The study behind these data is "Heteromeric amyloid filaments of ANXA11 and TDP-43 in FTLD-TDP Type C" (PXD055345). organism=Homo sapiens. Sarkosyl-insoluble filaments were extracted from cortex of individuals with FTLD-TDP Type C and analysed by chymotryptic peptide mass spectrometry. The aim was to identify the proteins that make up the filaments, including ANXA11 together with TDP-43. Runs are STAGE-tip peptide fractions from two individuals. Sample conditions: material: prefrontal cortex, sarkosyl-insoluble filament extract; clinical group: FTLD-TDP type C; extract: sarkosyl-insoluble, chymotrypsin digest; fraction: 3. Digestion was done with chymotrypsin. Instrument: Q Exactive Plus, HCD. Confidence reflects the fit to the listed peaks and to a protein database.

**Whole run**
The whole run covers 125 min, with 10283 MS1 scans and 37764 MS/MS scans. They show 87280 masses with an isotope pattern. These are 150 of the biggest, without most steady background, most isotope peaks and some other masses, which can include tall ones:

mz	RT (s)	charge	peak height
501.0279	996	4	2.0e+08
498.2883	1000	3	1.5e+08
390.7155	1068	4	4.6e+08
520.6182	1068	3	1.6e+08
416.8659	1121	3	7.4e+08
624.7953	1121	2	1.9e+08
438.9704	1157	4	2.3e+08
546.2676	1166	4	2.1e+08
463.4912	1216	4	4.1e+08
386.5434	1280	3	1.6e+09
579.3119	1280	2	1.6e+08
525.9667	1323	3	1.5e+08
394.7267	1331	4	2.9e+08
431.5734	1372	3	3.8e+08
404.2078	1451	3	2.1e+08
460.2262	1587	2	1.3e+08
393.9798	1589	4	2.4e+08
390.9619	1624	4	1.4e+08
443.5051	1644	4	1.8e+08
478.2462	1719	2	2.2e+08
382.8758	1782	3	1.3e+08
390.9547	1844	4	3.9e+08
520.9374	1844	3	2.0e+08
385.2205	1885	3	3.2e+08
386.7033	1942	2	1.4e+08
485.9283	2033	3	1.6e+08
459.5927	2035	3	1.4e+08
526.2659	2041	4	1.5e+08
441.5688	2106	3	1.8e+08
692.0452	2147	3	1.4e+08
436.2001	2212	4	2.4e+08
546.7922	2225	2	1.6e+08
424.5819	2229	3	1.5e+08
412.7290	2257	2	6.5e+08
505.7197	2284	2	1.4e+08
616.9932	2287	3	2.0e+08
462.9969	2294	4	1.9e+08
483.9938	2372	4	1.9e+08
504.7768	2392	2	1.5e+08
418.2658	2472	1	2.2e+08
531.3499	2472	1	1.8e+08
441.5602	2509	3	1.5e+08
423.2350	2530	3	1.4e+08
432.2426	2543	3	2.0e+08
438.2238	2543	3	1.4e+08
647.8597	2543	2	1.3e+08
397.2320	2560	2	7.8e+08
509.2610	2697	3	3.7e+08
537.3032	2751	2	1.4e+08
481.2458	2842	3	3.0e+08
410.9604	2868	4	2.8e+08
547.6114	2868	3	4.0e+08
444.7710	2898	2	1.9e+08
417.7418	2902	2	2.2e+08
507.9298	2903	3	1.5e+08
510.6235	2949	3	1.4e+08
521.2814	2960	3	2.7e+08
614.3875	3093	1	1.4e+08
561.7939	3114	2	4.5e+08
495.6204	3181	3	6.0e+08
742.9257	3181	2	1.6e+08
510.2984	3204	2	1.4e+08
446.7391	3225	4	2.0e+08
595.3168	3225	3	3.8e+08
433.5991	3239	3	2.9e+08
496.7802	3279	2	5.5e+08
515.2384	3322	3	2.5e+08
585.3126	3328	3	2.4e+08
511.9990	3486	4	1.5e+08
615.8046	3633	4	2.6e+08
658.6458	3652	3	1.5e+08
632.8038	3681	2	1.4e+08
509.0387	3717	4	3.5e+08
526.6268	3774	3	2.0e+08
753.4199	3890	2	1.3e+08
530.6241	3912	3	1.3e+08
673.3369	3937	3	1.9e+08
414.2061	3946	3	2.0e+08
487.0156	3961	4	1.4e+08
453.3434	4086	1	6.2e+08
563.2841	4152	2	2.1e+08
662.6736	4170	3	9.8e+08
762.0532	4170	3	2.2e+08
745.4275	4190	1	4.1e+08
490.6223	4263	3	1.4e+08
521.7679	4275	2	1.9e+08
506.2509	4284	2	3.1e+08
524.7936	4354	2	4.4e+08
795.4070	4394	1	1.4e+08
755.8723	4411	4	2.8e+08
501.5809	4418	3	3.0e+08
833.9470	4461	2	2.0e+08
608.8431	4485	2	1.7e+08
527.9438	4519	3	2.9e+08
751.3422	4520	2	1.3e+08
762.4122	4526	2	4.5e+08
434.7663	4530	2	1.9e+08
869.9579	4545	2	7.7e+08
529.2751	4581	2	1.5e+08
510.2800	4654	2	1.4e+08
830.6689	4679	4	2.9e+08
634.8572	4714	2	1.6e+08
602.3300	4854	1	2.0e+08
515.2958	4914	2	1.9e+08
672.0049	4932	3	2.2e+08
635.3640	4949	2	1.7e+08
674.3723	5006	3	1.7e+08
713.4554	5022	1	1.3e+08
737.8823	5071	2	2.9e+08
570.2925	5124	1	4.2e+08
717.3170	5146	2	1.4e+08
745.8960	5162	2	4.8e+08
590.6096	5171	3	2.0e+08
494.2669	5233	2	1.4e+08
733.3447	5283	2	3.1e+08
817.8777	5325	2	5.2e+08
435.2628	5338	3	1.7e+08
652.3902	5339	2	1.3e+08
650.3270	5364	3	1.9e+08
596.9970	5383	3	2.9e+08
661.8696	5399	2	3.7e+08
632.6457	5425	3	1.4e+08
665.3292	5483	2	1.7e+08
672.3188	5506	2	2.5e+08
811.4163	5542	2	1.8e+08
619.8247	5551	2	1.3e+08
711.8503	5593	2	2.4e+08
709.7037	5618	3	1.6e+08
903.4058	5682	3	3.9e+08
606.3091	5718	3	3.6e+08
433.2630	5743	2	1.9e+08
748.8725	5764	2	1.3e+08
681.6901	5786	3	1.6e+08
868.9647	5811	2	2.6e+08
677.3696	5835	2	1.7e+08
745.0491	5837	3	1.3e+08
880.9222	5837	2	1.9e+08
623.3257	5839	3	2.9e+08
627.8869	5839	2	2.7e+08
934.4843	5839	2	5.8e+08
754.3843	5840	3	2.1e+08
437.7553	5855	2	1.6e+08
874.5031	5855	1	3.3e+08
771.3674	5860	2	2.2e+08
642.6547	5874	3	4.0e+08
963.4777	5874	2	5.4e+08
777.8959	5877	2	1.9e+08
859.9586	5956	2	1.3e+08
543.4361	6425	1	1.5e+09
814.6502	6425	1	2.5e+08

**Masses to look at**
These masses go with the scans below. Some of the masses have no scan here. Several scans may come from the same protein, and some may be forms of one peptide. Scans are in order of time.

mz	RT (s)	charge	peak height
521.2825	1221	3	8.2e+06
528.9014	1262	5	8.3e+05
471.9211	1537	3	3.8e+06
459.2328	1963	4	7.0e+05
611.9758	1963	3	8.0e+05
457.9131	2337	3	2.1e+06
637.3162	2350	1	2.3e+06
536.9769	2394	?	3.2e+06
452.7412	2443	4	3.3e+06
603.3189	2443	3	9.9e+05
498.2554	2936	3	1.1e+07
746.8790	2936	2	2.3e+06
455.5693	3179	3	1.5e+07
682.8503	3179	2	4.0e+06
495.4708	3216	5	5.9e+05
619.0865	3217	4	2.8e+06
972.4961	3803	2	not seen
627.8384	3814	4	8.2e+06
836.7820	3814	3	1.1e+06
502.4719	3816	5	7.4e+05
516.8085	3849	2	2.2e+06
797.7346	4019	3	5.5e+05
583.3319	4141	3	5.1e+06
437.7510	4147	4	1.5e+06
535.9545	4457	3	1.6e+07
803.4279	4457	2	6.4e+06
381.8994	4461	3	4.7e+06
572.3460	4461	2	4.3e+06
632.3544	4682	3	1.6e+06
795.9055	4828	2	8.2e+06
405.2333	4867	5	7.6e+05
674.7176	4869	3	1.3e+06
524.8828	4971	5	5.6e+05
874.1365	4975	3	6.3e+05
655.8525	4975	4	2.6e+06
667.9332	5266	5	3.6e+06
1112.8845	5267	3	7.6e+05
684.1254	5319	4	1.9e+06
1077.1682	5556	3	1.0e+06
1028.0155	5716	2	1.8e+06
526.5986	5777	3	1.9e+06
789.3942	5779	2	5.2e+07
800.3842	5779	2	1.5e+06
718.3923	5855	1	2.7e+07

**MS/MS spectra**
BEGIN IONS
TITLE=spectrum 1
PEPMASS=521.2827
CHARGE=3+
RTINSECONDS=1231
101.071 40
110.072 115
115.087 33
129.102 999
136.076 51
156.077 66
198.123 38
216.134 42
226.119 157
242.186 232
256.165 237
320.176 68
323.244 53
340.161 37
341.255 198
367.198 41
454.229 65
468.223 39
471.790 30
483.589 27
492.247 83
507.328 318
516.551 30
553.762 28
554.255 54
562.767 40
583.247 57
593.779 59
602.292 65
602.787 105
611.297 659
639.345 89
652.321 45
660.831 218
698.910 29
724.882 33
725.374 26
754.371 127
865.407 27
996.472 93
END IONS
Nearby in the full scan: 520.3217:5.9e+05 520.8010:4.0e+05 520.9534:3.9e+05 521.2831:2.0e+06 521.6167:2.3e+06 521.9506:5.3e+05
Peptide call: IKVPQNQN[Deamidated]GKSKGY
Match probability: 0.99
Protein: Nucleolin (NCL, P19338)
Peak identities: y(3) = 367.198; y(4) = 454.229; y(6) = 639.345; y(6) 2+ = 320.176; y(7) = 754.371; y(9) = 996.472; y(10) 2+ = 562.767; y(11) 2+ = 611.297; y(12) 2+ = 660.831; y(13) 2+ = 724.882; y(13) 3+ = 483.589; b(2) = 242.186; b(3) = 341.255; y(8)-NH3 = 865.407; y(10)-H2O 2+ = 553.762; y(10)-NH3 2+ = 554.255; y(11)-H2O 2+ = 602.292; y(11)-NH3 2+ = 602.787; y(12)-NH3 2+ = 652.321; b(3)-H2O = 323.244; internal-PQ-CO = 198.123; internal-KS = 216.134; internal-PQ = 226.119; internal-PQN = 340.161; internal-PQNQ = 468.223; internal-PQNQN[Deamidated] = 583.247; immonium Q = 101.071; immonium Y = 136.076

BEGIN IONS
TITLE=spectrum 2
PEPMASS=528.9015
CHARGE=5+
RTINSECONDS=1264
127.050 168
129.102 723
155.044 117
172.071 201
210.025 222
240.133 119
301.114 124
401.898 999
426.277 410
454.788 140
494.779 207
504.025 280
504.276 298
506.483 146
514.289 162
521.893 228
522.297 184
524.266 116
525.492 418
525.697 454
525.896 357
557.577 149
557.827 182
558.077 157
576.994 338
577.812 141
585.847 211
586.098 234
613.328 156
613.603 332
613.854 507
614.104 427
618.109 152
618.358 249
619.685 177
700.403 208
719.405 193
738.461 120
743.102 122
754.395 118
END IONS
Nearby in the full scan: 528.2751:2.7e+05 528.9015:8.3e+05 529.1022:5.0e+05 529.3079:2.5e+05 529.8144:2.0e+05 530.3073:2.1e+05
Peptide call: GNEIKLEKPKGKDSKKERDARTL
Match probability: 0.90
Protein: Nucleolin (NCL, P19338)
Peak identities: y(8) 2+ = 494.779; y(10) 3+ = 401.898; y(15) 3+ = 576.994; y(18) 3+ = 700.403; y(19) 3+ = 743.102; b(2) = 172.071; b(3) = 301.114; b(13) 2+ = 719.405; b(2)-NH3 = 155.044; prec-NH3 5+ = 525.492; internal-PKGKDS = 613.328; prec-NH3 5+ iso1 = 525.697; prec-NH3 5+ iso2 = 525.896

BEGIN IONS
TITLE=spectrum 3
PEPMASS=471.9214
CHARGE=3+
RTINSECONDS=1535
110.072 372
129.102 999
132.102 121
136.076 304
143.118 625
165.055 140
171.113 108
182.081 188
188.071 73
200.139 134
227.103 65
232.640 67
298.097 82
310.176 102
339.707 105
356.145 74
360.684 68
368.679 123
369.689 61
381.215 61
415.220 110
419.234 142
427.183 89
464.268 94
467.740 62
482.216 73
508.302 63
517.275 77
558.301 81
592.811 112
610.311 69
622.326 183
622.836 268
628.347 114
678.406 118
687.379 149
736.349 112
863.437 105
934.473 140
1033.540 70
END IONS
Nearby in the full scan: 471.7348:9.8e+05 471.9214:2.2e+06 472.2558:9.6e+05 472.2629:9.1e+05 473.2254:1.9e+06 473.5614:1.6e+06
Peptide call: AVHRITPEEAKY
Match probability: 0.99
Protein: Small ribosomal subunit protein eS4, X isoform (RPS4X, P62701)
Peak identities: y(1) = 182.081; y(2) = 310.176; y(3) = 381.215; y(6) = 736.349; y(6) 2+ = 368.679; y(10) 2+ = 622.326; y(10) 3+ = 415.220; b(2) = 171.113; b(4) = 464.268; b(4) 2+ = 232.640; b(6) = 678.406; b(6) 2+ = 339.707; b(9) = 1033.540; b(9) 2+ = 517.275; a(2) = 143.118; internal-AK = 200.139; internal-PE = 227.103; internal-PEE = 356.145; internal-PEEA = 427.183; internal-HRIT = 508.302; immonium H = 110.072; immonium Y = 136.076

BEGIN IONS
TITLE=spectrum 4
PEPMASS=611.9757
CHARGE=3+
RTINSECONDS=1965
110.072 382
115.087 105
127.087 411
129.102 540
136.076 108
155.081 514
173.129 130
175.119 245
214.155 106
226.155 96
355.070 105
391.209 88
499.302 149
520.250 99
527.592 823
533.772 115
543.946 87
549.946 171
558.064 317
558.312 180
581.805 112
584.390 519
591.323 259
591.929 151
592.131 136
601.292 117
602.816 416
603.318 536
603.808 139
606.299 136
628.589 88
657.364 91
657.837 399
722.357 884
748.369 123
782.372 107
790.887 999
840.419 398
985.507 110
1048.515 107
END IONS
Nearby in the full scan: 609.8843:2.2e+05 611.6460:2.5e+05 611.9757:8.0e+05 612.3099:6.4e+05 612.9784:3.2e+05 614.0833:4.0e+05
Peptide call: GPVHELGRNQQRQEW
Match probability: 0.90
Protein: TRPM8 channel-associated factor 1 (TCAF1, Q9Y4C2)
Peak identities: y(9) 2+ = 601.292; y(10) 2+ = 657.837; y(11) 2+ = 722.357; y(12) 2+ = 790.887; y(12) 3+ = 527.592; y(13) 2+ = 840.419; b(2) = 155.081; b(4) = 391.209; b(5) = 520.250; y(12)-NH3 2+ = 782.372; a(2) = 127.087; a(3) = 226.155; prec-NH3 3+ = 606.299; immonium H = 110.072

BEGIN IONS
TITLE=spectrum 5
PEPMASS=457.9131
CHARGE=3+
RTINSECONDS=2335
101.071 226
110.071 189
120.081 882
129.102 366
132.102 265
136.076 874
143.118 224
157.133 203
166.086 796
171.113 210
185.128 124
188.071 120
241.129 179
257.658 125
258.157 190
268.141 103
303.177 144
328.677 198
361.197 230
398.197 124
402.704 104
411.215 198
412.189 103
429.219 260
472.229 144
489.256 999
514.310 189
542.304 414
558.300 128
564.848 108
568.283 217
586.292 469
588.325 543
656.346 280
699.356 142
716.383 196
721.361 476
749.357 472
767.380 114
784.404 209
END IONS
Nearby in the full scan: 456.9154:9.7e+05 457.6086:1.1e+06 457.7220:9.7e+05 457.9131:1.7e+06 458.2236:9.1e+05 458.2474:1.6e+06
Peptide call: QRGSLNQVQRW
Match probability: 0.99
Protein: Myelin P2 protein (PMP2, P02689)
Peak identities: y(2) = 361.197; y(3) = 489.256; y(4) = 588.325; y(5) = 716.383; b(4) = 429.219; b(5) = 542.304; b(6) = 656.346; b(6) 2+ = 328.677; b(7) = 784.404; y(3)-NH3 = 472.229; y(5)-NH3 = 699.356; b(2)-NH3 = 268.141; b(4)-NH3 = 412.189; b(7)-NH3 = 767.380; a(1) = 101.071; a(5) = 514.310

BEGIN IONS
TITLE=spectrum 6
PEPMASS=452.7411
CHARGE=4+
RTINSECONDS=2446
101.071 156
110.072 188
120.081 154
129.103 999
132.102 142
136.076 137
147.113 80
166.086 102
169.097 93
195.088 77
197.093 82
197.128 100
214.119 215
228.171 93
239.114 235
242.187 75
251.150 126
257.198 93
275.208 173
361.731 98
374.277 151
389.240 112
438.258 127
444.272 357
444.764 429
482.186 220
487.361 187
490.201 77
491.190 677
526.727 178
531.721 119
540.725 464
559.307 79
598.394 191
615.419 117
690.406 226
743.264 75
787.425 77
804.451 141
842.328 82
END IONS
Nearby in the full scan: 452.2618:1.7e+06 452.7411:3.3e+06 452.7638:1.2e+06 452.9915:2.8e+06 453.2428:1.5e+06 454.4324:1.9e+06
Peptide call: THTMEHEDVIQIVKK
Match probability: 0.99
Protein: Developmentally-regulated GTP-binding protein 2 (DRG2, P55039)
Peak identities: y(1) = 147.113; y(2) = 275.208; y(3) = 374.277; y(4) = 487.361; y(5) = 615.419; b(2) = 239.114; b(8) 2+ = 491.190; b(9) 2+ = 540.725; y(1)-H2O = 129.103; y(2)-H2O = 257.198; y(5)-NH3 = 598.394; b(8)-H2O 2+ = 482.186; b(9)-H2O 2+ = 531.721; immonium Q = 101.071; immonium H = 110.072

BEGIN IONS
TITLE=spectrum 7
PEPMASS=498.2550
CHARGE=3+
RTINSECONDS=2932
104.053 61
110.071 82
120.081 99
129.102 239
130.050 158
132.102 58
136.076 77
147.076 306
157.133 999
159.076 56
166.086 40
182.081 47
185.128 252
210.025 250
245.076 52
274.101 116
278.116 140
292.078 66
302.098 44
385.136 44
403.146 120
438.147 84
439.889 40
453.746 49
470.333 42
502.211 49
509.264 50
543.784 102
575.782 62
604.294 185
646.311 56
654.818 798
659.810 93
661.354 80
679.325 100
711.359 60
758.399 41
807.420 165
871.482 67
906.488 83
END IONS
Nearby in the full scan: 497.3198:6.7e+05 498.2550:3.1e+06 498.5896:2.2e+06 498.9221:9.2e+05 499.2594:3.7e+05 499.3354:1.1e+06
Peptide call: ALTGDEVKKIC[Carbamidomethyl]MQ
Match probability: 0.99
Protein: Small ribosomal subunit protein eS4, X isoform (RPS4X, P62701) (or a close relative)
Peak identities: y(1) = 147.076; y(2) = 278.116; y(3) = 438.147; y(5) = 679.325; y(6) = 807.420; y(7) = 906.488; y(7) 2+ = 453.746; y(9) 2+ = 575.782; y(10) 2+ = 604.294; y(11) 2+ = 654.818; y(12) 2+ = 711.359; b(2) = 185.128; y(1)-NH3 = 130.050; y(8)-H2O 2+ = 509.264; a(2) = 157.133; internal-TG = 159.076; internal-DE = 245.076; internal-TGD = 274.101; internal-C[Carbamidomethyl]M = 292.078; internal-GDE = 302.098; internal-TGDE = 403.146; immonium M = 104.053

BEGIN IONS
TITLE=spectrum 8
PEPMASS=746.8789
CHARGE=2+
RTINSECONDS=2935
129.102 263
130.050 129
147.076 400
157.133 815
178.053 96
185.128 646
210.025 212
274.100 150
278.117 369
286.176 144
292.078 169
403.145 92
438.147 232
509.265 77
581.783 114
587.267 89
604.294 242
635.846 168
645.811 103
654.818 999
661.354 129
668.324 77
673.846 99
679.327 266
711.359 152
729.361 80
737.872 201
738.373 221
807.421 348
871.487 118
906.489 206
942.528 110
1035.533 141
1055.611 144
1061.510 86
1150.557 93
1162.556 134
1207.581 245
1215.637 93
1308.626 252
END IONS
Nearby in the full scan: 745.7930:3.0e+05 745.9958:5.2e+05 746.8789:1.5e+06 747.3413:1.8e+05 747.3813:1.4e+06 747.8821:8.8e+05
Same neutral mass as scan 7, at another charge and at about the same time. Shared peaks include scan 7's y(2), y(3), y(5), y(6), y(7), y(10) 2+, y(11) 2+ and y(12) 2+.
Peptide call: ALTGDEVKKIC[Carbamidomethyl]MQ
Match probability: 0.99
Protein: Small ribosomal subunit protein eS4, X isoform (RPS4X, P62701) (or a close relative)
Peak identities: y(1) = 147.076; y(2) = 278.117; y(3) = 438.147; y(5) = 679.327; y(6) = 807.421; y(7) = 906.489; y(8) = 1035.533; y(9) = 1150.557; y(10) = 1207.581; y(10) 2+ = 604.294; y(11) = 1308.626; y(11) 2+ = 654.818; y(12) 2+ = 711.359; b(2) = 185.128; b(3) = 286.176; b(6) = 587.267; b(9) = 942.528; b(10) = 1055.611; b(11) = 1215.637; b(12) 2+ = 673.846; y(1)-NH3 = 130.050; y(8)-H2O 2+ = 509.265; y(11)-H2O 2+ = 645.811; b(7)-H2O = 668.324; a(2) = 157.133; prec-H2O 2+ = 737.872; internal-C[Carbamidomethyl]M = 292.078; internal-TGDE = 403.145; prec-H2O 2+ iso1 = 738.373

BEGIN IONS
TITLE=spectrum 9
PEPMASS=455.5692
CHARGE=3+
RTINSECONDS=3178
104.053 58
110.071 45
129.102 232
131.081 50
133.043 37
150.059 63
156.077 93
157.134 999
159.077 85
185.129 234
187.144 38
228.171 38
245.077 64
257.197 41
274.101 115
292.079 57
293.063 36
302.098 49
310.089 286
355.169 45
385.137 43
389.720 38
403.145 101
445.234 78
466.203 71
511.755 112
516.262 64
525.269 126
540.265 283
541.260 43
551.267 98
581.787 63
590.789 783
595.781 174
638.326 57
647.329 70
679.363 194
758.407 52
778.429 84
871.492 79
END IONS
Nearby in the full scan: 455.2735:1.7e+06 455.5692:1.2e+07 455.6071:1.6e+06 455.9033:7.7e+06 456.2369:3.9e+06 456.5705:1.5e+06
Relative to scan 7, this peptide measures about 128.06 Da lighter. Shared peaks include that scan's b(2). Moved by the same mass: that scan's y(2) to 150.059 (y(1) here), y(3) to 310.089 (y(2) here), y(5) to 551.267 (y(4) here), y(6) to 679.363 (y(5) here), y(7) to 778.429 (y(6) here).
Peptide call: ALTGDEVKKIC[Carbamidomethyl]M
Match probability: 0.99
Protein: Small ribosomal subunit protein eS4, X isoform (RPS4X, P62701) (or a close relative)
Peak identities: y(1) = 150.059; y(2) = 310.089; y(4) = 551.267; y(5) = 679.363; y(6) = 778.429; y(6) 2+ = 389.720; y(8) 2+ = 511.755; y(9) 2+ = 540.265; y(10) 2+ = 590.789; y(11) 2+ = 647.329; b(2) = 185.129; y(2)-H2O = 292.079; y(7)-H2O 2+ = 445.234; y(10)-H2O 2+ = 581.787; y(11)-H2O 2+ = 638.326; a(2) = 157.134; internal-TG-CO = 131.081; internal-TG = 159.077; internal-VK = 228.171; internal-DE = 245.077; internal-KK = 257.197; internal-GDE = 302.098; internal-TGDE = 403.145; immonium M = 104.053; immonium C(cam) = 133.043

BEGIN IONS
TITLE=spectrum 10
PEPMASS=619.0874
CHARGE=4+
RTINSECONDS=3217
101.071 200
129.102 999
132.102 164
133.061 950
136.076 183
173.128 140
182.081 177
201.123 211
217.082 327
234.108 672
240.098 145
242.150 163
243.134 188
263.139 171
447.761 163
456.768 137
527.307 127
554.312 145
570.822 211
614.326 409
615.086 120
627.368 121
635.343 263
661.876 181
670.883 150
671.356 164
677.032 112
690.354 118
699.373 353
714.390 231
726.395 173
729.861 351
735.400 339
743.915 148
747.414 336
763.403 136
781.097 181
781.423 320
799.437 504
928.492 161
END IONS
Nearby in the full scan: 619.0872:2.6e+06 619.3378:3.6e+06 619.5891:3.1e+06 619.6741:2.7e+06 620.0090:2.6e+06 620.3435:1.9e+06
Peptide call: GTIRADGKISEQSDAKLKEIVTN
Match probability: 0.90
Protein: ATP synthase F(1) complex subunit alpha, mitochondrial (ATP5F1A, P25705)
Peak identities: y(1) = 133.061; y(2) = 234.108; b(6) = 614.326; b(8) = 799.437; b(9) 2+ = 456.768; b(14) 2+ = 729.861; b(20) 3+ = 714.390; b(21) 3+ = 747.414; b(22) 3+ = 781.097; y(2)-NH3 = 217.082; b(9)-H2O 2+ = 447.761; internal-IS-CO = 173.128; internal-IS = 201.123; internal-EI = 243.134; immonium Q = 101.071

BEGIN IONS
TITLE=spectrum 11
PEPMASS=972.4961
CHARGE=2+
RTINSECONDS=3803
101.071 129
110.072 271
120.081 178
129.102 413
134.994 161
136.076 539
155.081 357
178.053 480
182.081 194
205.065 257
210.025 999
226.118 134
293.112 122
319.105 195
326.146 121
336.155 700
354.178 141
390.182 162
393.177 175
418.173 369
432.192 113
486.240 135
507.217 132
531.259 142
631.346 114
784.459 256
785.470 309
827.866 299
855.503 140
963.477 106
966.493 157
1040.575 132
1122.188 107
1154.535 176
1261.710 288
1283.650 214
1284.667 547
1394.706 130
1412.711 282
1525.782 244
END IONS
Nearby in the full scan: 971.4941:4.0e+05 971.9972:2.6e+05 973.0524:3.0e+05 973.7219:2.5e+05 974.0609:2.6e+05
Peptide call: unknown

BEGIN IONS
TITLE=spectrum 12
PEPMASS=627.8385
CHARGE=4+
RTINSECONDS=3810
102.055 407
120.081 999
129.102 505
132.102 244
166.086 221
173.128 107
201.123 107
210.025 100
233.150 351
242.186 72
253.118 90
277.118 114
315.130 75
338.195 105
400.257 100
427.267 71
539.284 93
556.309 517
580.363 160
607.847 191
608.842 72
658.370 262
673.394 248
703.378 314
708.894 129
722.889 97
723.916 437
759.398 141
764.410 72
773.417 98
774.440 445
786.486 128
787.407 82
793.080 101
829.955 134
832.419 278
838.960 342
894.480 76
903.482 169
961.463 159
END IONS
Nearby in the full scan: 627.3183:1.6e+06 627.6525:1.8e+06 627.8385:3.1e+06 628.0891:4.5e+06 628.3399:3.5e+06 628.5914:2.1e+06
Peptide call: KLGQEFEETTADNRKTKSIVTL
Match probability: 0.99
Protein: Myelin P2 protein (PMP2, P02689)
Peak identities: y(1) = 132.102; y(2) = 233.150; y(10) 2+ = 580.363; y(12) 2+ = 673.394; y(13) 2+ = 723.916; y(14) 2+ = 774.440; y(15) 2+ = 838.960; y(16) 2+ = 903.482; b(2) = 242.186; b(4) = 427.267; b(5) = 556.309; b(6) = 703.378; b(7) = 832.419; b(8) = 961.463; b(20) 3+ = 759.398; b(21) 3+ = 793.080; y(15)-H2O 2+ = 829.955; y(16)-H2O 2+ = 894.480; b(5)-NH3 = 539.284; internal-SI-CO = 173.128; internal-SI = 201.123; internal-EF = 277.118; internal-GQE = 315.130; immonium E = 102.055; immonium F = 120.081

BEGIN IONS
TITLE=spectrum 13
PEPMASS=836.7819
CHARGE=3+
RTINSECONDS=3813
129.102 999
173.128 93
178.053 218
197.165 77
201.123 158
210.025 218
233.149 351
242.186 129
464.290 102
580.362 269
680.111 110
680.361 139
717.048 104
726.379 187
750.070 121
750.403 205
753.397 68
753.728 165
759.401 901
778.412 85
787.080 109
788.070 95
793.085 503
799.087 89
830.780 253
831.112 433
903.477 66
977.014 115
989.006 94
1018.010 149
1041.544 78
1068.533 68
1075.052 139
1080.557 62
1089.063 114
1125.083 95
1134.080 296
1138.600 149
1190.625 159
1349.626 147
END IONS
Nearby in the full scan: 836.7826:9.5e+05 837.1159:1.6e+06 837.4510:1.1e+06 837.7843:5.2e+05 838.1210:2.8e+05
Same neutral mass as scan 12, in a different charge state and at about the same time. Recurring here: scan 12's b(2), y(2), y(10) 2+ and y(16) 2+.
Peptide call: KLGQEFEETTADNRKTKSIVTL
Match probability: 0.90
Protein: Myelin P2 protein (PMP2, P02689)
Peak identities: y(2) = 233.149; y(10) 2+ = 580.362; y(16) 2+ = 903.477; y(17) 2+ = 977.014; y(18) 2+ = 1041.544; y(20) 2+ = 1134.080; y(21) 2+ = 1190.625; b(2) = 242.186; b(12) = 1349.626; b(17) 2+ = 989.006; b(19) 2+ = 1089.063; b(20) 2+ = 1138.600; y(20)-H2O 2+ = 1125.083; b(19)-NH3 2+ = 1080.557; prec-H2O 3+ = 830.780; prec-NH3 3+ = 831.112

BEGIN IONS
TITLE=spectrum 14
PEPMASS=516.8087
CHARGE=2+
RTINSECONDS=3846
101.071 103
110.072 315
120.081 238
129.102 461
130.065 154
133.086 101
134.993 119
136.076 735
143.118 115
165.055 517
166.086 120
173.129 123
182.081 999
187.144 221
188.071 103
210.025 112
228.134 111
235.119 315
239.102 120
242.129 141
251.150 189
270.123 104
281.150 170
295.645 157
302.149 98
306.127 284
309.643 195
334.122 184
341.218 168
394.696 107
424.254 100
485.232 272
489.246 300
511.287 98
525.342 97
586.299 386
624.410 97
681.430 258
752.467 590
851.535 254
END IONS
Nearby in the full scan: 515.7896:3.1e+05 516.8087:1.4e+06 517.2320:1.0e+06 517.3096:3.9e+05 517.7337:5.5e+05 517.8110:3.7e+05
Peptide call: KLSPVVGAVY
Match probability: 0.99
Protein: RNA binding protein fox-1 homolog 2 (RBFOX2, O43251)
Peak identities: y(1) = 182.081; y(2) = 281.150; b(5) = 525.342; b(6) = 624.410; b(7) = 681.430; b(7) 2+ = 341.218; b(8) = 752.467; b(9) = 851.535; internal-VGA = 228.134; internal-PVVGA = 424.254; immonium Y = 136.076

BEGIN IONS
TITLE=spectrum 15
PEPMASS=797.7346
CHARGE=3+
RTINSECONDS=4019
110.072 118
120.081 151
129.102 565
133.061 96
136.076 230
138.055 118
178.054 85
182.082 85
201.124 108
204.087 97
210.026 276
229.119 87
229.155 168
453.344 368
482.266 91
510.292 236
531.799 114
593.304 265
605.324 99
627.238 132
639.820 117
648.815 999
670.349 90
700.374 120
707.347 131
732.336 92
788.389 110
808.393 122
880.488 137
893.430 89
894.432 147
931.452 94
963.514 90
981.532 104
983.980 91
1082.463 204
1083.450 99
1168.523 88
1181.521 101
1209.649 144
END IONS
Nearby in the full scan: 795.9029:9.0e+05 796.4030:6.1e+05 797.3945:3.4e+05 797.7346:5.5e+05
Peptide call: LRPSESPITVEVNC[Carbamidomethyl]TNPGTRY with an M+1 precursor
Match probability: 0.90
Protein: TRPM8 channel-associated factor 1 (TCAF1, Q9Y4C2)
Peak identities: y(1) = 182.082; y(5) = 593.304; y(6) = 707.347; y(7) = 808.393; y(9) = 1082.463; y(10) = 1181.521; b(6) = 670.349; b(8) = 880.488; b(9) = 981.532; b(11) = 1209.649; b(11) 2+ = 605.324; b(9)-H2O = 963.514; b(9)-H2O 2+ = 482.266; b(10)-H2O 2+ = 531.799; immonium Y = 136.076

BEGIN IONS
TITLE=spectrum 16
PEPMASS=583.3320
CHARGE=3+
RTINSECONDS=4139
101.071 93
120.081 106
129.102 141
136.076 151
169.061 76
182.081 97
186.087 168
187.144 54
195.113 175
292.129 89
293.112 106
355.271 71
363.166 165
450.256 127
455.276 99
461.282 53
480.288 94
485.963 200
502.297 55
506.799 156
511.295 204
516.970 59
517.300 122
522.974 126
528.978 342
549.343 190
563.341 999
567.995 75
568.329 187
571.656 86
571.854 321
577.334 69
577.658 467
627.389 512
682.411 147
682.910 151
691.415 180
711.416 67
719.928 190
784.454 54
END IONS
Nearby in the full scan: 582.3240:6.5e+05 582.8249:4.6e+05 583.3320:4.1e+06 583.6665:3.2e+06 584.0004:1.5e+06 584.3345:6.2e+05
Peptide call: SRGVRLTELLKQGQY
Match probability: 0.99
Protein: ATP synthase F(1) complex subunit alpha, mitochondrial (ATP5F1A, P25705)
Peak identities: y(1) = 182.081; b(8) 2+ = 450.256; b(9) 2+ = 506.799; b(10) 2+ = 563.341; b(11) 2+ = 627.389; b(12) 2+ = 691.415; b(13) 2+ = 719.928; y(2)-H2O = 292.129; y(2)-NH3 = 293.112; b(12)-H2O 2+ = 682.411; b(12)-NH3 2+ = 682.910; b(13)-NH3 2+ = 711.416; prec-H2O 3+ = 577.334; prec-NH3 3+ = 577.658; internal-QG = 186.087; internal-LLK = 355.271; immonium Q = 101.071; immonium Y = 136.076

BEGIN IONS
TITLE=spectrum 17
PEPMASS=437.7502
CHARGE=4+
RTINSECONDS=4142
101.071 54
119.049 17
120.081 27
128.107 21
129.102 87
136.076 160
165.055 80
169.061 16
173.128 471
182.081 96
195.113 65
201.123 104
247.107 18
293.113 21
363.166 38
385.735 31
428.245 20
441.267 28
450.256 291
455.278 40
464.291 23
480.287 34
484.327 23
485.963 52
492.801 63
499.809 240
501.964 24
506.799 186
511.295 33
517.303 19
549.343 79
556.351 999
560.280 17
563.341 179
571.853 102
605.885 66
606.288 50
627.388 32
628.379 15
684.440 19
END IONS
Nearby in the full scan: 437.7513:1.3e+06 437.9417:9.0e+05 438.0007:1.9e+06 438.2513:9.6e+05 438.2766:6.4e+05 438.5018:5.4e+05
The same neutral mass as scan 16, in a different charge state and at about the same time. The peaks in common include that scan's b(8) 2+, b(9) 2+, b(10) 2+, b(11) 2+ and y(1).
Peptide call: SRGVRLTELLKQGQY
Match probability: 0.99
Protein: ATP synthase F(1) complex subunit alpha, mitochondrial (ATP5F1A, P25705)
Peak identities: y(1) = 182.081; b(7) 2+ = 385.735; b(8) 2+ = 450.256; b(9) 2+ = 506.799; b(10) 2+ = 563.341; b(11) 2+ = 627.388; b(13) 3+ = 480.287; y(2)-NH3 = 293.113; y(5)-NH3 = 606.288; immonium Q = 101.071; immonium Y = 136.076

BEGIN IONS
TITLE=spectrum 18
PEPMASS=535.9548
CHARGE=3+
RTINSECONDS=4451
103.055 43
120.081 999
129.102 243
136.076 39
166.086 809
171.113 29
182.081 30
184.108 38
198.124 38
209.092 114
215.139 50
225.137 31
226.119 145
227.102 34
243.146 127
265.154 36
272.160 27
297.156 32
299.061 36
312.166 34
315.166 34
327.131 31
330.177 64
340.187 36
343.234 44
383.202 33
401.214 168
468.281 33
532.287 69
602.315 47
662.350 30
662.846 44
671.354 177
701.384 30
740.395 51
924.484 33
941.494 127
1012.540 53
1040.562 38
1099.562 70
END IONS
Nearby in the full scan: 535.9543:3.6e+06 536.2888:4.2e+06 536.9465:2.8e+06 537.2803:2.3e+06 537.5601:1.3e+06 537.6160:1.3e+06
Peptide call: NKSAPELKTGISDVF
Match probability: 0.90
Protein: Nucleolin (NCL, P19338)
Peak identities: y(1) = 166.086; y(2) = 265.154; b(2) = 243.146; b(3) = 330.177; b(4) = 401.214; b(7) = 740.395; b(13) 2+ = 671.354; b(2)-H2O = 225.137; b(2)-NH3 = 226.119; b(3)-H2O = 312.166; b(4)-H2O = 383.202; b(13)-H2O 2+ = 662.350; b(13)-NH3 2+ = 662.846; internal-GI = 171.113; internal-PE-H2O = 209.092; internal-PE = 227.102; internal-TGI = 272.160; internal-PEL = 340.187; internal-LKT = 343.234; internal-PELK = 468.281; immonium F = 120.081

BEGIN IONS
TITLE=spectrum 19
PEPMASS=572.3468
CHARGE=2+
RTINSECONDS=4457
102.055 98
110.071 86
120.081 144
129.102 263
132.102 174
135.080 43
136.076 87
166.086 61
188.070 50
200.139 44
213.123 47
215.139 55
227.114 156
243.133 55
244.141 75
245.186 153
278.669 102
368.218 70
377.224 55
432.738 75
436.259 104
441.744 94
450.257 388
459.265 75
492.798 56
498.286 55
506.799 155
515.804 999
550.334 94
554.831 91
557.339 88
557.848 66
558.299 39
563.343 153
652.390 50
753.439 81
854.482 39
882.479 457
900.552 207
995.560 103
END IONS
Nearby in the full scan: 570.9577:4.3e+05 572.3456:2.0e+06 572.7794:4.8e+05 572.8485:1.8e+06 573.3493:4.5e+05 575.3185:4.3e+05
Peptide call: SRGVRLTELL
Match probability: 0.90
Protein: ATP synthase F(1) complex subunit alpha, mitochondrial (ATP5F1A, P25705)
Peak identities: y(1) = 132.102; y(2) = 245.186; y(8) = 900.552; b(2) = 244.141; b(5) 2+ = 278.669; b(8) 2+ = 450.257; b(9) 2+ = 506.799; b(2)-NH3 = 227.114; b(6)-NH3 = 652.390; b(7)-NH3 = 753.439; b(7)-NH3 2+ = 377.224; b(8)-NH3 = 882.479; b(8)-NH3 2+ = 441.744; b(9)-NH3 = 995.560; b(9)-NH3 2+ = 498.286; prec-H2O 2+ = 563.343; internal-LT = 215.139; internal-EL = 243.133; immonium E = 102.055

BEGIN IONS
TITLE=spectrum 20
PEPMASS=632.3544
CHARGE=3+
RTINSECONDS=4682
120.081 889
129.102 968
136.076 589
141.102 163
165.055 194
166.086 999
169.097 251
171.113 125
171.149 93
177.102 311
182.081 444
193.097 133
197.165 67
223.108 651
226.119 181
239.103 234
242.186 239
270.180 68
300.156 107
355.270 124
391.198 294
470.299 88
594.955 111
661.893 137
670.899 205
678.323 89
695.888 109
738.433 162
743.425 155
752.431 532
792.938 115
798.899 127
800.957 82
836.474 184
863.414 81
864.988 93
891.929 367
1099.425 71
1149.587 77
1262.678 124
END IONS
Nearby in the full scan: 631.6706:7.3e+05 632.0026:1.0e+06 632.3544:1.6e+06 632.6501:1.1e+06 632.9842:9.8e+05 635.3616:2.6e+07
Peptide call: IKIDGKVRTDITYPAGF with an M+1 precursor
Match probability: 0.99
Protein: Small ribosomal subunit protein eS4, X isoform (RPS4X, P62701)
Peak identities: y(1) = 166.086; y(2) = 223.108; y(4) = 391.198; b(2) = 242.186; b(3) = 355.270; b(4) = 470.299; b(12) 2+ = 670.899; b(13) 2+ = 752.431; b(14) 2+ = 800.957; b(15) 2+ = 836.474; b(16) 2+ = 864.988; b(12)-H2O 2+ = 661.893; b(13)-H2O 2+ = 743.425; internal-PA-CO = 141.102; internal-PA = 169.097; internal-PAG = 226.119; immonium F = 120.081; immonium Y = 136.076

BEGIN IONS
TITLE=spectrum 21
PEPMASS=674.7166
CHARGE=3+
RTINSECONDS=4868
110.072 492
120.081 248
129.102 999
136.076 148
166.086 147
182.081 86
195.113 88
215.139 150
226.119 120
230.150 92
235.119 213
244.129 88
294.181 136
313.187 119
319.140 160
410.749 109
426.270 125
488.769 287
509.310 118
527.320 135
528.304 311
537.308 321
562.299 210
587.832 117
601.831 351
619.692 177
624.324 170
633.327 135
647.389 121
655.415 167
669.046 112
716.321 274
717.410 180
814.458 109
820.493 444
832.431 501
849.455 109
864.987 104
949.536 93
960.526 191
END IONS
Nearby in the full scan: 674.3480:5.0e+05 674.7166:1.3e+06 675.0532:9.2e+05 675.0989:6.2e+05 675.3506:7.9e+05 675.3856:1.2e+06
Peptide call: AGVRGYLDKLEPSKITKF
Match probability: 0.90
Protein: ATP synthase F(1) complex subunit alpha, mitochondrial (ATP5F1A, P25705)
Peak identities: y(1) = 166.086; y(2) = 294.181; y(7) = 820.493; y(7) 2+ = 410.749; y(8) = 949.536; b(7) = 717.410; b(8) = 832.431; b(9) = 960.526; b(10) 2+ = 537.308; b(11) 2+ = 601.831; b(15) 2+ = 814.458; b(16) 2+ = 864.987; b(10)-H2O 2+ = 528.304; prec-NH3 3+ = 669.046; internal-IT = 215.139; internal-TK = 230.150; internal-DK = 244.129; internal-PSK = 313.187; internal-PSKI = 426.270; internal-PSKIT = 527.320; internal-PSKITK = 655.415; immonium F = 120.081; immonium Y = 136.076

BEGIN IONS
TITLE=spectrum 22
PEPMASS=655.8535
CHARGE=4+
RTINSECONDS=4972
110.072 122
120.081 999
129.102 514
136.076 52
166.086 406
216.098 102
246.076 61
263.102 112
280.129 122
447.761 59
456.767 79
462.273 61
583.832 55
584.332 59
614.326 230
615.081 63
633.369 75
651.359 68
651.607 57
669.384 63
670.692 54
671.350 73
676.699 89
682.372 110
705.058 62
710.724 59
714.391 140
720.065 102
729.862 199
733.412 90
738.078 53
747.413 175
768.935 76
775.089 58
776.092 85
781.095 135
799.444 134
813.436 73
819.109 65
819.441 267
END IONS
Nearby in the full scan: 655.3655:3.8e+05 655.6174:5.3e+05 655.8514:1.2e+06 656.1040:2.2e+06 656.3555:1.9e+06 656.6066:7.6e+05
Relative to scan 10, this peptide measures about 147.06 Da heavier. The peaks in common include that scan's b(6), b(8), b(9) 2+, b(14) 2+, b(20) 3+, b(21) 3+ and b(22) 3+. Moved by the same mass: scan 10's y(1) to 280.129 (y(2) here).
Peptide call: GTIRADGKISEQSDAKLKEIVTNF
Match probability: 0.90
Protein: ATP synthase F(1) complex subunit alpha, mitochondrial (ATP5F1A, P25705)
Peak identities: y(1) = 166.086; y(2) = 280.129; b(6) = 614.326; b(7) = 671.350; b(8) = 799.444; b(9) 2+ = 456.767; b(14) 2+ = 729.862; b(19) 3+ = 676.699; b(20) 3+ = 714.391; b(21) 3+ = 747.413; b(22) 3+ = 781.095; b(23) 3+ = 819.109; y(2)-NH3 = 263.102; b(9)-H2O 2+ = 447.761; internal-QS = 216.098; immonium F = 120.081

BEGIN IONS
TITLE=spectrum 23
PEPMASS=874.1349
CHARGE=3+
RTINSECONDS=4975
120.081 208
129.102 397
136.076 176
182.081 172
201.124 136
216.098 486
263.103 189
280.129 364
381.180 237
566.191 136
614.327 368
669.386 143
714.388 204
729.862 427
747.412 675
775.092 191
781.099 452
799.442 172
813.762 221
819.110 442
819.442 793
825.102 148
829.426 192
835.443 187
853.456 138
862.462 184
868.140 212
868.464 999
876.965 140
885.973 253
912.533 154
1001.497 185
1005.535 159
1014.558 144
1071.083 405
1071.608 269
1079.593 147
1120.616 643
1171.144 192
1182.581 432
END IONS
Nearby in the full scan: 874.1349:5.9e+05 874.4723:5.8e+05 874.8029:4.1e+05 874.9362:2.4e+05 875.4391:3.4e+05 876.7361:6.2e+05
Same neutral mass as scan 22, in a different charge state and at about the same time. Shared peaks include that scan's b(6), b(8), b(14) 2+ and y(2).
Peptide call: GTIRADGKISEQSDAKLKEIVTNF
Match probability: 0.90
Protein: ATP synthase F(1) complex subunit alpha, mitochondrial (ATP5F1A, P25705)
Peak identities: y(2) = 280.129; y(3) = 381.180; b(6) = 614.327; b(8) = 799.442; b(9) = 912.533; b(14) 2+ = 729.862; b(16) 2+ = 829.426; b(17) 2+ = 885.973; b(20) 2+ = 1071.083; b(21) 2+ = 1120.616; b(22) 2+ = 1171.144; y(2)-NH3 = 263.103; b(17)-H2O 2+ = 876.965; b(19)-H2O 2+ = 1005.535; prec-H2O 3+ = 868.140; prec-NH3 3+ = 868.464; internal-IS = 201.124; internal-QS = 216.098; immonium F = 120.081

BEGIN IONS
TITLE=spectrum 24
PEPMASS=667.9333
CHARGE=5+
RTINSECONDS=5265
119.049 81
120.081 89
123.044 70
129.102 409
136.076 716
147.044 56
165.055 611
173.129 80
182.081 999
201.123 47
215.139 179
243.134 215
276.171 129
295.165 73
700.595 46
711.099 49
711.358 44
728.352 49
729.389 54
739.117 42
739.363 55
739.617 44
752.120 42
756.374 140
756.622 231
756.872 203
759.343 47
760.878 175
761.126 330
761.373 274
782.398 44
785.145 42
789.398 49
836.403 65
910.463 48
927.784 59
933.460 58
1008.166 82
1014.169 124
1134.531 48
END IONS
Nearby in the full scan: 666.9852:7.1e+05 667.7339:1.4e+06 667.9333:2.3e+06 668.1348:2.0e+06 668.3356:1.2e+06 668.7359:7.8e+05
Peptide call: IEFKTEADAEKTFEEKQGTEIDGRSISLY with an M+1 precursor
Match probability: 0.60
Could also be: something else, 0.40
Protein: Nucleolin (NCL, P19338), if the peptide is right
Peak identities: y(1) = 182.081; y(2) = 295.165; y(8) = 910.463; b(2) = 243.134; b(10) = 1134.531; b(19) 3+ = 728.352; b(27) 3+ = 1014.169; a(2) = 215.139; internal-SI-CO = 173.129; internal-SI = 201.123; internal-FK = 276.171; immonium F = 120.081; immonium Y = 136.076

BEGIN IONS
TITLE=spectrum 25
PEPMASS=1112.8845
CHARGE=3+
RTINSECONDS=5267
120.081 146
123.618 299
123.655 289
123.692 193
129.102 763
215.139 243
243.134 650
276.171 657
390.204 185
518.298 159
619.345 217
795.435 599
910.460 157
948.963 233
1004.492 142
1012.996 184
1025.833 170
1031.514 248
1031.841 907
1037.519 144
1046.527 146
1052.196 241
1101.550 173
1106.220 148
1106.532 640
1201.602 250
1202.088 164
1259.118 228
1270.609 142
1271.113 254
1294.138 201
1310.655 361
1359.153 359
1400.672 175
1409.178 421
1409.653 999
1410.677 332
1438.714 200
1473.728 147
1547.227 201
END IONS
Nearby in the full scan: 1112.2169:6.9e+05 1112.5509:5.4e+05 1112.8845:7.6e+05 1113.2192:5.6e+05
Peptide call: IEFKTEADAEKTFEEKQGTEIDGRSISLY with an M+2 precursor
Match probability: 0.90
Protein: Nucleolin (NCL, P19338)
Peak identities: y(7) = 795.435; y(8) = 910.460; y(12) = 1310.655; y(13) = 1438.714; y(23) 2+ = 1294.138; y(25) 2+ = 1409.178; y(27) 3+ = 1031.514; b(2) = 243.134; b(3) = 390.204; b(4) = 518.298; b(5) = 619.345; b(16) 2+ = 948.963; b(17) 2+ = 1012.996; b(22) 2+ = 1270.609; y(25)-NH3 2+ = 1400.672; b(17)-NH3 2+ = 1004.492; a(2) = 215.139; prec-H2O 3+ = 1106.220; prec-NH3 3+ = 1106.532; internal-FK = 276.171; immonium F = 120.081; y(27) 3+ iso1 = 1031.841; b(22) 2+ iso1 = 1271.113

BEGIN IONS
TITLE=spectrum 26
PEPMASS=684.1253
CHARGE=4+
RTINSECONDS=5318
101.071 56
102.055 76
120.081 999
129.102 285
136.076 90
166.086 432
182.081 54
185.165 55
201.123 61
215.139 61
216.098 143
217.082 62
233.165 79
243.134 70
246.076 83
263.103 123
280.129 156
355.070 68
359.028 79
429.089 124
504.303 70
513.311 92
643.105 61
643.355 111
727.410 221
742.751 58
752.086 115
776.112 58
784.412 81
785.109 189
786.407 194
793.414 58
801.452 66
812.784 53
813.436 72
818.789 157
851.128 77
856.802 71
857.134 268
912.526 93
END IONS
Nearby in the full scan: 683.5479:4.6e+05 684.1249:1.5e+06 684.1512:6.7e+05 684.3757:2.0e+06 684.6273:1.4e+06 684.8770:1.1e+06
Relative to scan 22, this peptide measures about 113.09 Da heavier. Shared peaks include scan 22's y(1) and y(2). Moved by the same mass, divided by the ion's charge: that scan's b(6) to 727.410 (b(7) here), b(8) to 912.526 (b(9) here), b(9) 2+ to 513.311 (b(10) 2+ here), b(14) 2+ to 786.407 (b(15) 2+ here), b(20) 3+ to 752.086 (b(21) 3+ here).
Peptide call: LGTIRADGKISEQSDAKLKEIVTNF
Match probability: 0.90
Protein: ATP synthase F(1) complex subunit alpha, mitochondrial (ATP5F1A, P25705)
Peak identities: y(1) = 166.086; y(2) = 280.129; b(7) = 727.410; b(9) = 912.526; b(10) 2+ = 513.311; b(15) 2+ = 786.407; b(21) 3+ = 752.086; b(22) 3+ = 785.109; b(23) 3+ = 818.789; b(24) 3+ = 856.802; y(2)-NH3 = 263.103; b(10)-H2O 2+ = 504.303; internal-IS = 201.123; internal-TI = 215.139; internal-QS = 216.098; internal-SE = 217.082; internal-EI = 243.134; immonium Q = 101.071; immonium E = 102.055; immonium F = 120.081

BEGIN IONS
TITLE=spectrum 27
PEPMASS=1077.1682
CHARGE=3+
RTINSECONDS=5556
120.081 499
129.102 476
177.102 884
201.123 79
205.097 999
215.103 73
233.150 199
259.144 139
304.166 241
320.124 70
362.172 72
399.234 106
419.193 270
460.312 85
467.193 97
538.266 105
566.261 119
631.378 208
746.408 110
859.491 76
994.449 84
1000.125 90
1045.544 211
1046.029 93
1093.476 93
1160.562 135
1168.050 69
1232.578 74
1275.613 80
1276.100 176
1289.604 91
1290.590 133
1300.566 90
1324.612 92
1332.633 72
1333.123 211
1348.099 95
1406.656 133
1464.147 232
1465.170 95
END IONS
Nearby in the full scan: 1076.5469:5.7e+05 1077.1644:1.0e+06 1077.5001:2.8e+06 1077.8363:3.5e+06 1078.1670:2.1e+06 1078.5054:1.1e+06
Peptide call: GFVDFNSEEDAKAAKEAMEDGEIDGNKVTL
Match probability: 0.90
Protein: Nucleolin (NCL, P19338)
Peak identities: y(2) = 233.150; y(4) = 460.312; y(6) = 631.378; y(7) = 746.408; y(8) = 859.491; y(10) = 1045.544; y(24) 2+ = 1275.613; y(25) 2+ = 1332.633; b(2) = 205.097; b(3) = 304.166; b(4) = 419.193; b(5) = 566.261; a(2) = 177.102; a(5) = 538.266; internal-VT = 201.123; internal-VD = 215.103; internal-FVD = 362.172; internal-GNKV = 399.234; immonium F = 120.081; y(25) 2+ iso1 = 1333.123

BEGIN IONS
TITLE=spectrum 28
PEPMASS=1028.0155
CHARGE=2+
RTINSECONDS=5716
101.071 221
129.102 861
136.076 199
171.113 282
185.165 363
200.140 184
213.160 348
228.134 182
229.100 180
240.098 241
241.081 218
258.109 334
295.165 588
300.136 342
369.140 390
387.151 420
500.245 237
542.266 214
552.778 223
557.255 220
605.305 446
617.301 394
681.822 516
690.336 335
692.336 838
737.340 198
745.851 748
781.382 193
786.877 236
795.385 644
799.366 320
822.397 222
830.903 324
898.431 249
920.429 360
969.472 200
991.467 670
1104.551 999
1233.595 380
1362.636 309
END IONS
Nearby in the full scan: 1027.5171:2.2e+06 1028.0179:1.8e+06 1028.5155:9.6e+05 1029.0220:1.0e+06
Peptide call: KQGQYSPMAIEEQVAVIY with an M+1 precursor
Match probability: 0.99
Protein: ATP synthase F(1) complex subunit alpha, mitochondrial (ATP5F1A, P25705)
Peak identities: y(2) = 295.165; b(5) = 605.305; b(6) = 692.336; b(8) = 920.429; b(9) = 991.467; b(10) = 1104.551; b(10) 2+ = 552.778; b(11) = 1233.595; b(11) 2+ = 617.301; b(12) = 1362.636; b(12) 2+ = 681.822; b(13) 2+ = 745.851; b(14) 2+ = 795.385; b(15) 2+ = 830.903; b(13)-NH3 2+ = 737.340; b(14)-NH3 2+ = 786.877; b(15)-NH3 2+ = 822.397; internal-VA = 171.113; internal-VI-CO = 185.165; internal-QV-CO = 200.140; internal-VI = 213.160; internal-QV = 228.134; internal-PM = 229.100; internal-EQ-H2O = 240.098; internal-EQ = 258.109; internal-PMA = 300.136; internal-EEQ-H2O = 369.140; internal-EEQ = 387.151; internal-PMAIE = 542.266; immonium Q = 101.071; immonium Y = 136.076

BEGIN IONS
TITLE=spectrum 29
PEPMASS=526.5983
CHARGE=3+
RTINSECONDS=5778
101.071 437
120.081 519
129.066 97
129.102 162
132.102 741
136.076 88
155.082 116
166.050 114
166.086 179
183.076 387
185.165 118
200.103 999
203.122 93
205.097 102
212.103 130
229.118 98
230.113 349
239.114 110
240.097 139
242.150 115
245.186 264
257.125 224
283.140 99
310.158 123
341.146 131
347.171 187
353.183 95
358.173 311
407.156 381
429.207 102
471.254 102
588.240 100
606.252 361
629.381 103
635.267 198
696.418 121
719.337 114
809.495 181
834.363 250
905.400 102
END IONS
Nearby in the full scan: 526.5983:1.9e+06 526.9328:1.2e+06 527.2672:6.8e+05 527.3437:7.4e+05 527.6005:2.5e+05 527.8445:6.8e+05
Peptide call: AQFGSDLDAATQQLL
Match probability: 0.99
Protein: ATP synthase F(1) complex subunit alpha, mitochondrial (ATP5F1A, P25705)
Peak identities: y(1) = 132.102; y(2) = 245.186; b(2) = 200.103; b(3) = 347.171; b(6) = 606.252; b(7) = 719.337; b(8) = 834.363; b(9) = 905.400; b(2)-NH3 = 183.076; b(6)-H2O = 588.240; internal-FG = 205.097; internal-TQ-H2O = 212.103; internal-DL = 229.118; internal-TQ = 230.113; internal-QL = 242.150; internal-QQ = 257.125; internal-TQQ = 358.173; internal-FGSD = 407.156; internal-ATQQ = 429.207; internal-TQQL = 471.254; immonium Q = 101.071; immonium F = 120.081

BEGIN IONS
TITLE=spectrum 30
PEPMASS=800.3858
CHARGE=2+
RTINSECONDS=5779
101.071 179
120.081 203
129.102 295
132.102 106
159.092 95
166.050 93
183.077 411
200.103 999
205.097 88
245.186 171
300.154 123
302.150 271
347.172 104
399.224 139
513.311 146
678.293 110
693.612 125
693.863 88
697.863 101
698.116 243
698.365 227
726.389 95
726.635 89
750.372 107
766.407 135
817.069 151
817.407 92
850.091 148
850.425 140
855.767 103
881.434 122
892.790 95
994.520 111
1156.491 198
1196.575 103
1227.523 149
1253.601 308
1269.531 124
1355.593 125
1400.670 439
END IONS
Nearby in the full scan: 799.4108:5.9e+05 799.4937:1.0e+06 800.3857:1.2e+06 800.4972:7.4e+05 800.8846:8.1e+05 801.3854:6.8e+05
Relative to scan 29, the neutral mass is about 21.98 Da heavier. Shared peaks include that scan's b(2), b(3), y(1) and y(2).
Peptide call: AQFGSDLDAATQQLL, carrying a sodium ion in place of a proton (+21.982 Da) at an undetermined site
Match probability: 0.90
Protein: ATP synthase F(1) complex subunit alpha, mitochondrial (ATP5F1A, P25705)
Peak identities: y(1) = 132.102; y(2) = 245.186; y(8) = 881.434; y(9) = 994.520; y(11) = 1196.575; y(12) = 1253.601; y(13) = 1400.670; b(2) = 200.103; b(3) = 347.172; b(12) = 1227.523; b(13) = 1355.593; b(2)-NH3 = 183.077; internal-FG = 205.097; immonium Q = 101.071; immonium F = 120.081

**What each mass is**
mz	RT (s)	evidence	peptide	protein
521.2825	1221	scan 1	IKVPQNQN[Deamidated]GKSKGY	NCL
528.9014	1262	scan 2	GNEIKLEKPKGKDSKKERDARTL	NCL
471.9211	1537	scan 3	AVHRITPEEAKY	RPS4X
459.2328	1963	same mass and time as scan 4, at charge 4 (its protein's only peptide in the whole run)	GPVHELGRNQQRQEW	TCAF1 (rests on one peptide)
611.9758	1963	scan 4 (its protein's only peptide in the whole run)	GPVHELGRNQQRQEW	TCAF1 (rests on one peptide)
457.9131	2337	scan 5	QRGSLNQVQRW	PMP2
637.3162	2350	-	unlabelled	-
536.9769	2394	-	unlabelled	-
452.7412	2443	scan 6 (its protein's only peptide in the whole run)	THTMEHEDVIQIVKK	DRG2 (rests on one peptide)
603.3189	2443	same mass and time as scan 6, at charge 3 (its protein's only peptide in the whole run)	THTMEHEDVIQIVKK	DRG2 (rests on one peptide)
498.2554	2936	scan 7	ALTGDEVKKIC[Carbamidomethyl]MQ	RPS4X (or a close relative)
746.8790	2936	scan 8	ALTGDEVKKIC[Carbamidomethyl]MQ	RPS4X (or a close relative)
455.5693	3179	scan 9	ALTGDEVKKIC[Carbamidomethyl]M	RPS4X (or a close relative)
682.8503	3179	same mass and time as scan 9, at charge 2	ALTGDEVKKIC[Carbamidomethyl]M	RPS4X (or a close relative)
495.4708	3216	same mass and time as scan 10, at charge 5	GTIRADGKISEQSDAKLKEIVTN	ATP5F1A
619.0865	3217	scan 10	GTIRADGKISEQSDAKLKEIVTN	ATP5F1A
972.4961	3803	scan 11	unlabelled	-
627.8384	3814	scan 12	KLGQEFEETTADNRKTKSIVTL	PMP2
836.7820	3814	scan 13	KLGQEFEETTADNRKTKSIVTL	PMP2
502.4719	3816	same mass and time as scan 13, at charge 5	KLGQEFEETTADNRKTKSIVTL	PMP2
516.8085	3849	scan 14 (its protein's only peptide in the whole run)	KLSPVVGAVY	RBFOX2 (rests on one peptide)
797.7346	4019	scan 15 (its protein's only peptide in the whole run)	LRPSESPITVEVNC[Carbamidomethyl]TNPGTRY with an M+1 precursor	TCAF1 (rests on one peptide)
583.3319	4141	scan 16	SRGVRLTELLKQGQY	ATP5F1A
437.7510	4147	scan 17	SRGVRLTELLKQGQY	ATP5F1A
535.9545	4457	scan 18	NKSAPELKTGISDVF	NCL
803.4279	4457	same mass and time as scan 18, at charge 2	NKSAPELKTGISDVF	NCL
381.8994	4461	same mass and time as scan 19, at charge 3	SRGVRLTELL	ATP5F1A
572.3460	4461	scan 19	SRGVRLTELL	ATP5F1A
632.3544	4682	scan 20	IKIDGKVRTDITYPAGF with an M+1 precursor	RPS4X
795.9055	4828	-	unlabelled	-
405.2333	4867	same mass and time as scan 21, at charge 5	AGVRGYLDKLEPSKITKF	ATP5F1A
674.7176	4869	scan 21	AGVRGYLDKLEPSKITKF	ATP5F1A
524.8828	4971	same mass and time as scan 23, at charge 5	GTIRADGKISEQSDAKLKEIVTNF	ATP5F1A
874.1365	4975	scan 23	GTIRADGKISEQSDAKLKEIVTNF	ATP5F1A
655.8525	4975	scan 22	GTIRADGKISEQSDAKLKEIVTNF	ATP5F1A
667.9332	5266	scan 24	IEFKTEADAEKTFEEKQGTEIDGRSISLY with an M+1 precursor (uncertain)	NCL, if the peptide is right
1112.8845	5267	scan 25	IEFKTEADAEKTFEEKQGTEIDGRSISLY with an M+2 precursor	NCL
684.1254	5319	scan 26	LGTIRADGKISEQSDAKLKEIVTNF	ATP5F1A
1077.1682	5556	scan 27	GFVDFNSEEDAKAAKEAMEDGEIDGNKVTL	NCL
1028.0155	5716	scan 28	KQGQYSPMAIEEQVAVIY with an M+1 precursor	ATP5F1A
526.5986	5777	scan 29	AQFGSDLDAATQQLL	ATP5F1A
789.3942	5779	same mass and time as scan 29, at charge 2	AQFGSDLDAATQQLL	ATP5F1A
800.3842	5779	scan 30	AQFGSDLDAATQQLL with a sodium ion in place of a proton (+21.982 Da); the site is not settled	ATP5F1A
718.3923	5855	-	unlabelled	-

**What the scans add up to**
- Scans 1, 2, 18, 25 and 27: 5 peptides of Nucleolin (NCL, P19338). These scans cover residues 317-331, 373-395, 434-462, 512-525 and 613-642 of its 710 residues. Scan 24 may belong here too.
- Scans 3, 7, 8, 9 and 20: 4 peptides of Small ribosomal subunit protein eS4, X isoform (RPS4X, P62701). These scans cover residues 55-67, 70-86 and 110-121 of its 263 residues. 2 of the peptides could also come from a close relative.
- Scans 4 and 15: 2 peptides of TRPM8 channel-associated factor 1 (TCAF1, Q9Y4C2). These scans cover residues 522-542 and 754-768 of its 921 residues.
- Scans 5, 12 and 13: 2 peptides of Myelin P2 protein (PMP2, P02689). These scans cover residues 66-98 of its 132 residues.
- Scans 10, 16, 17, 19, 21, 22, 23, 26, 28, 29 and 30: 8 peptides of ATP synthase F(1) complex subunit alpha, mitochondrial (ATP5F1A, P25705). These scans cover residues 447-507 and 523-547 of its 553 residues.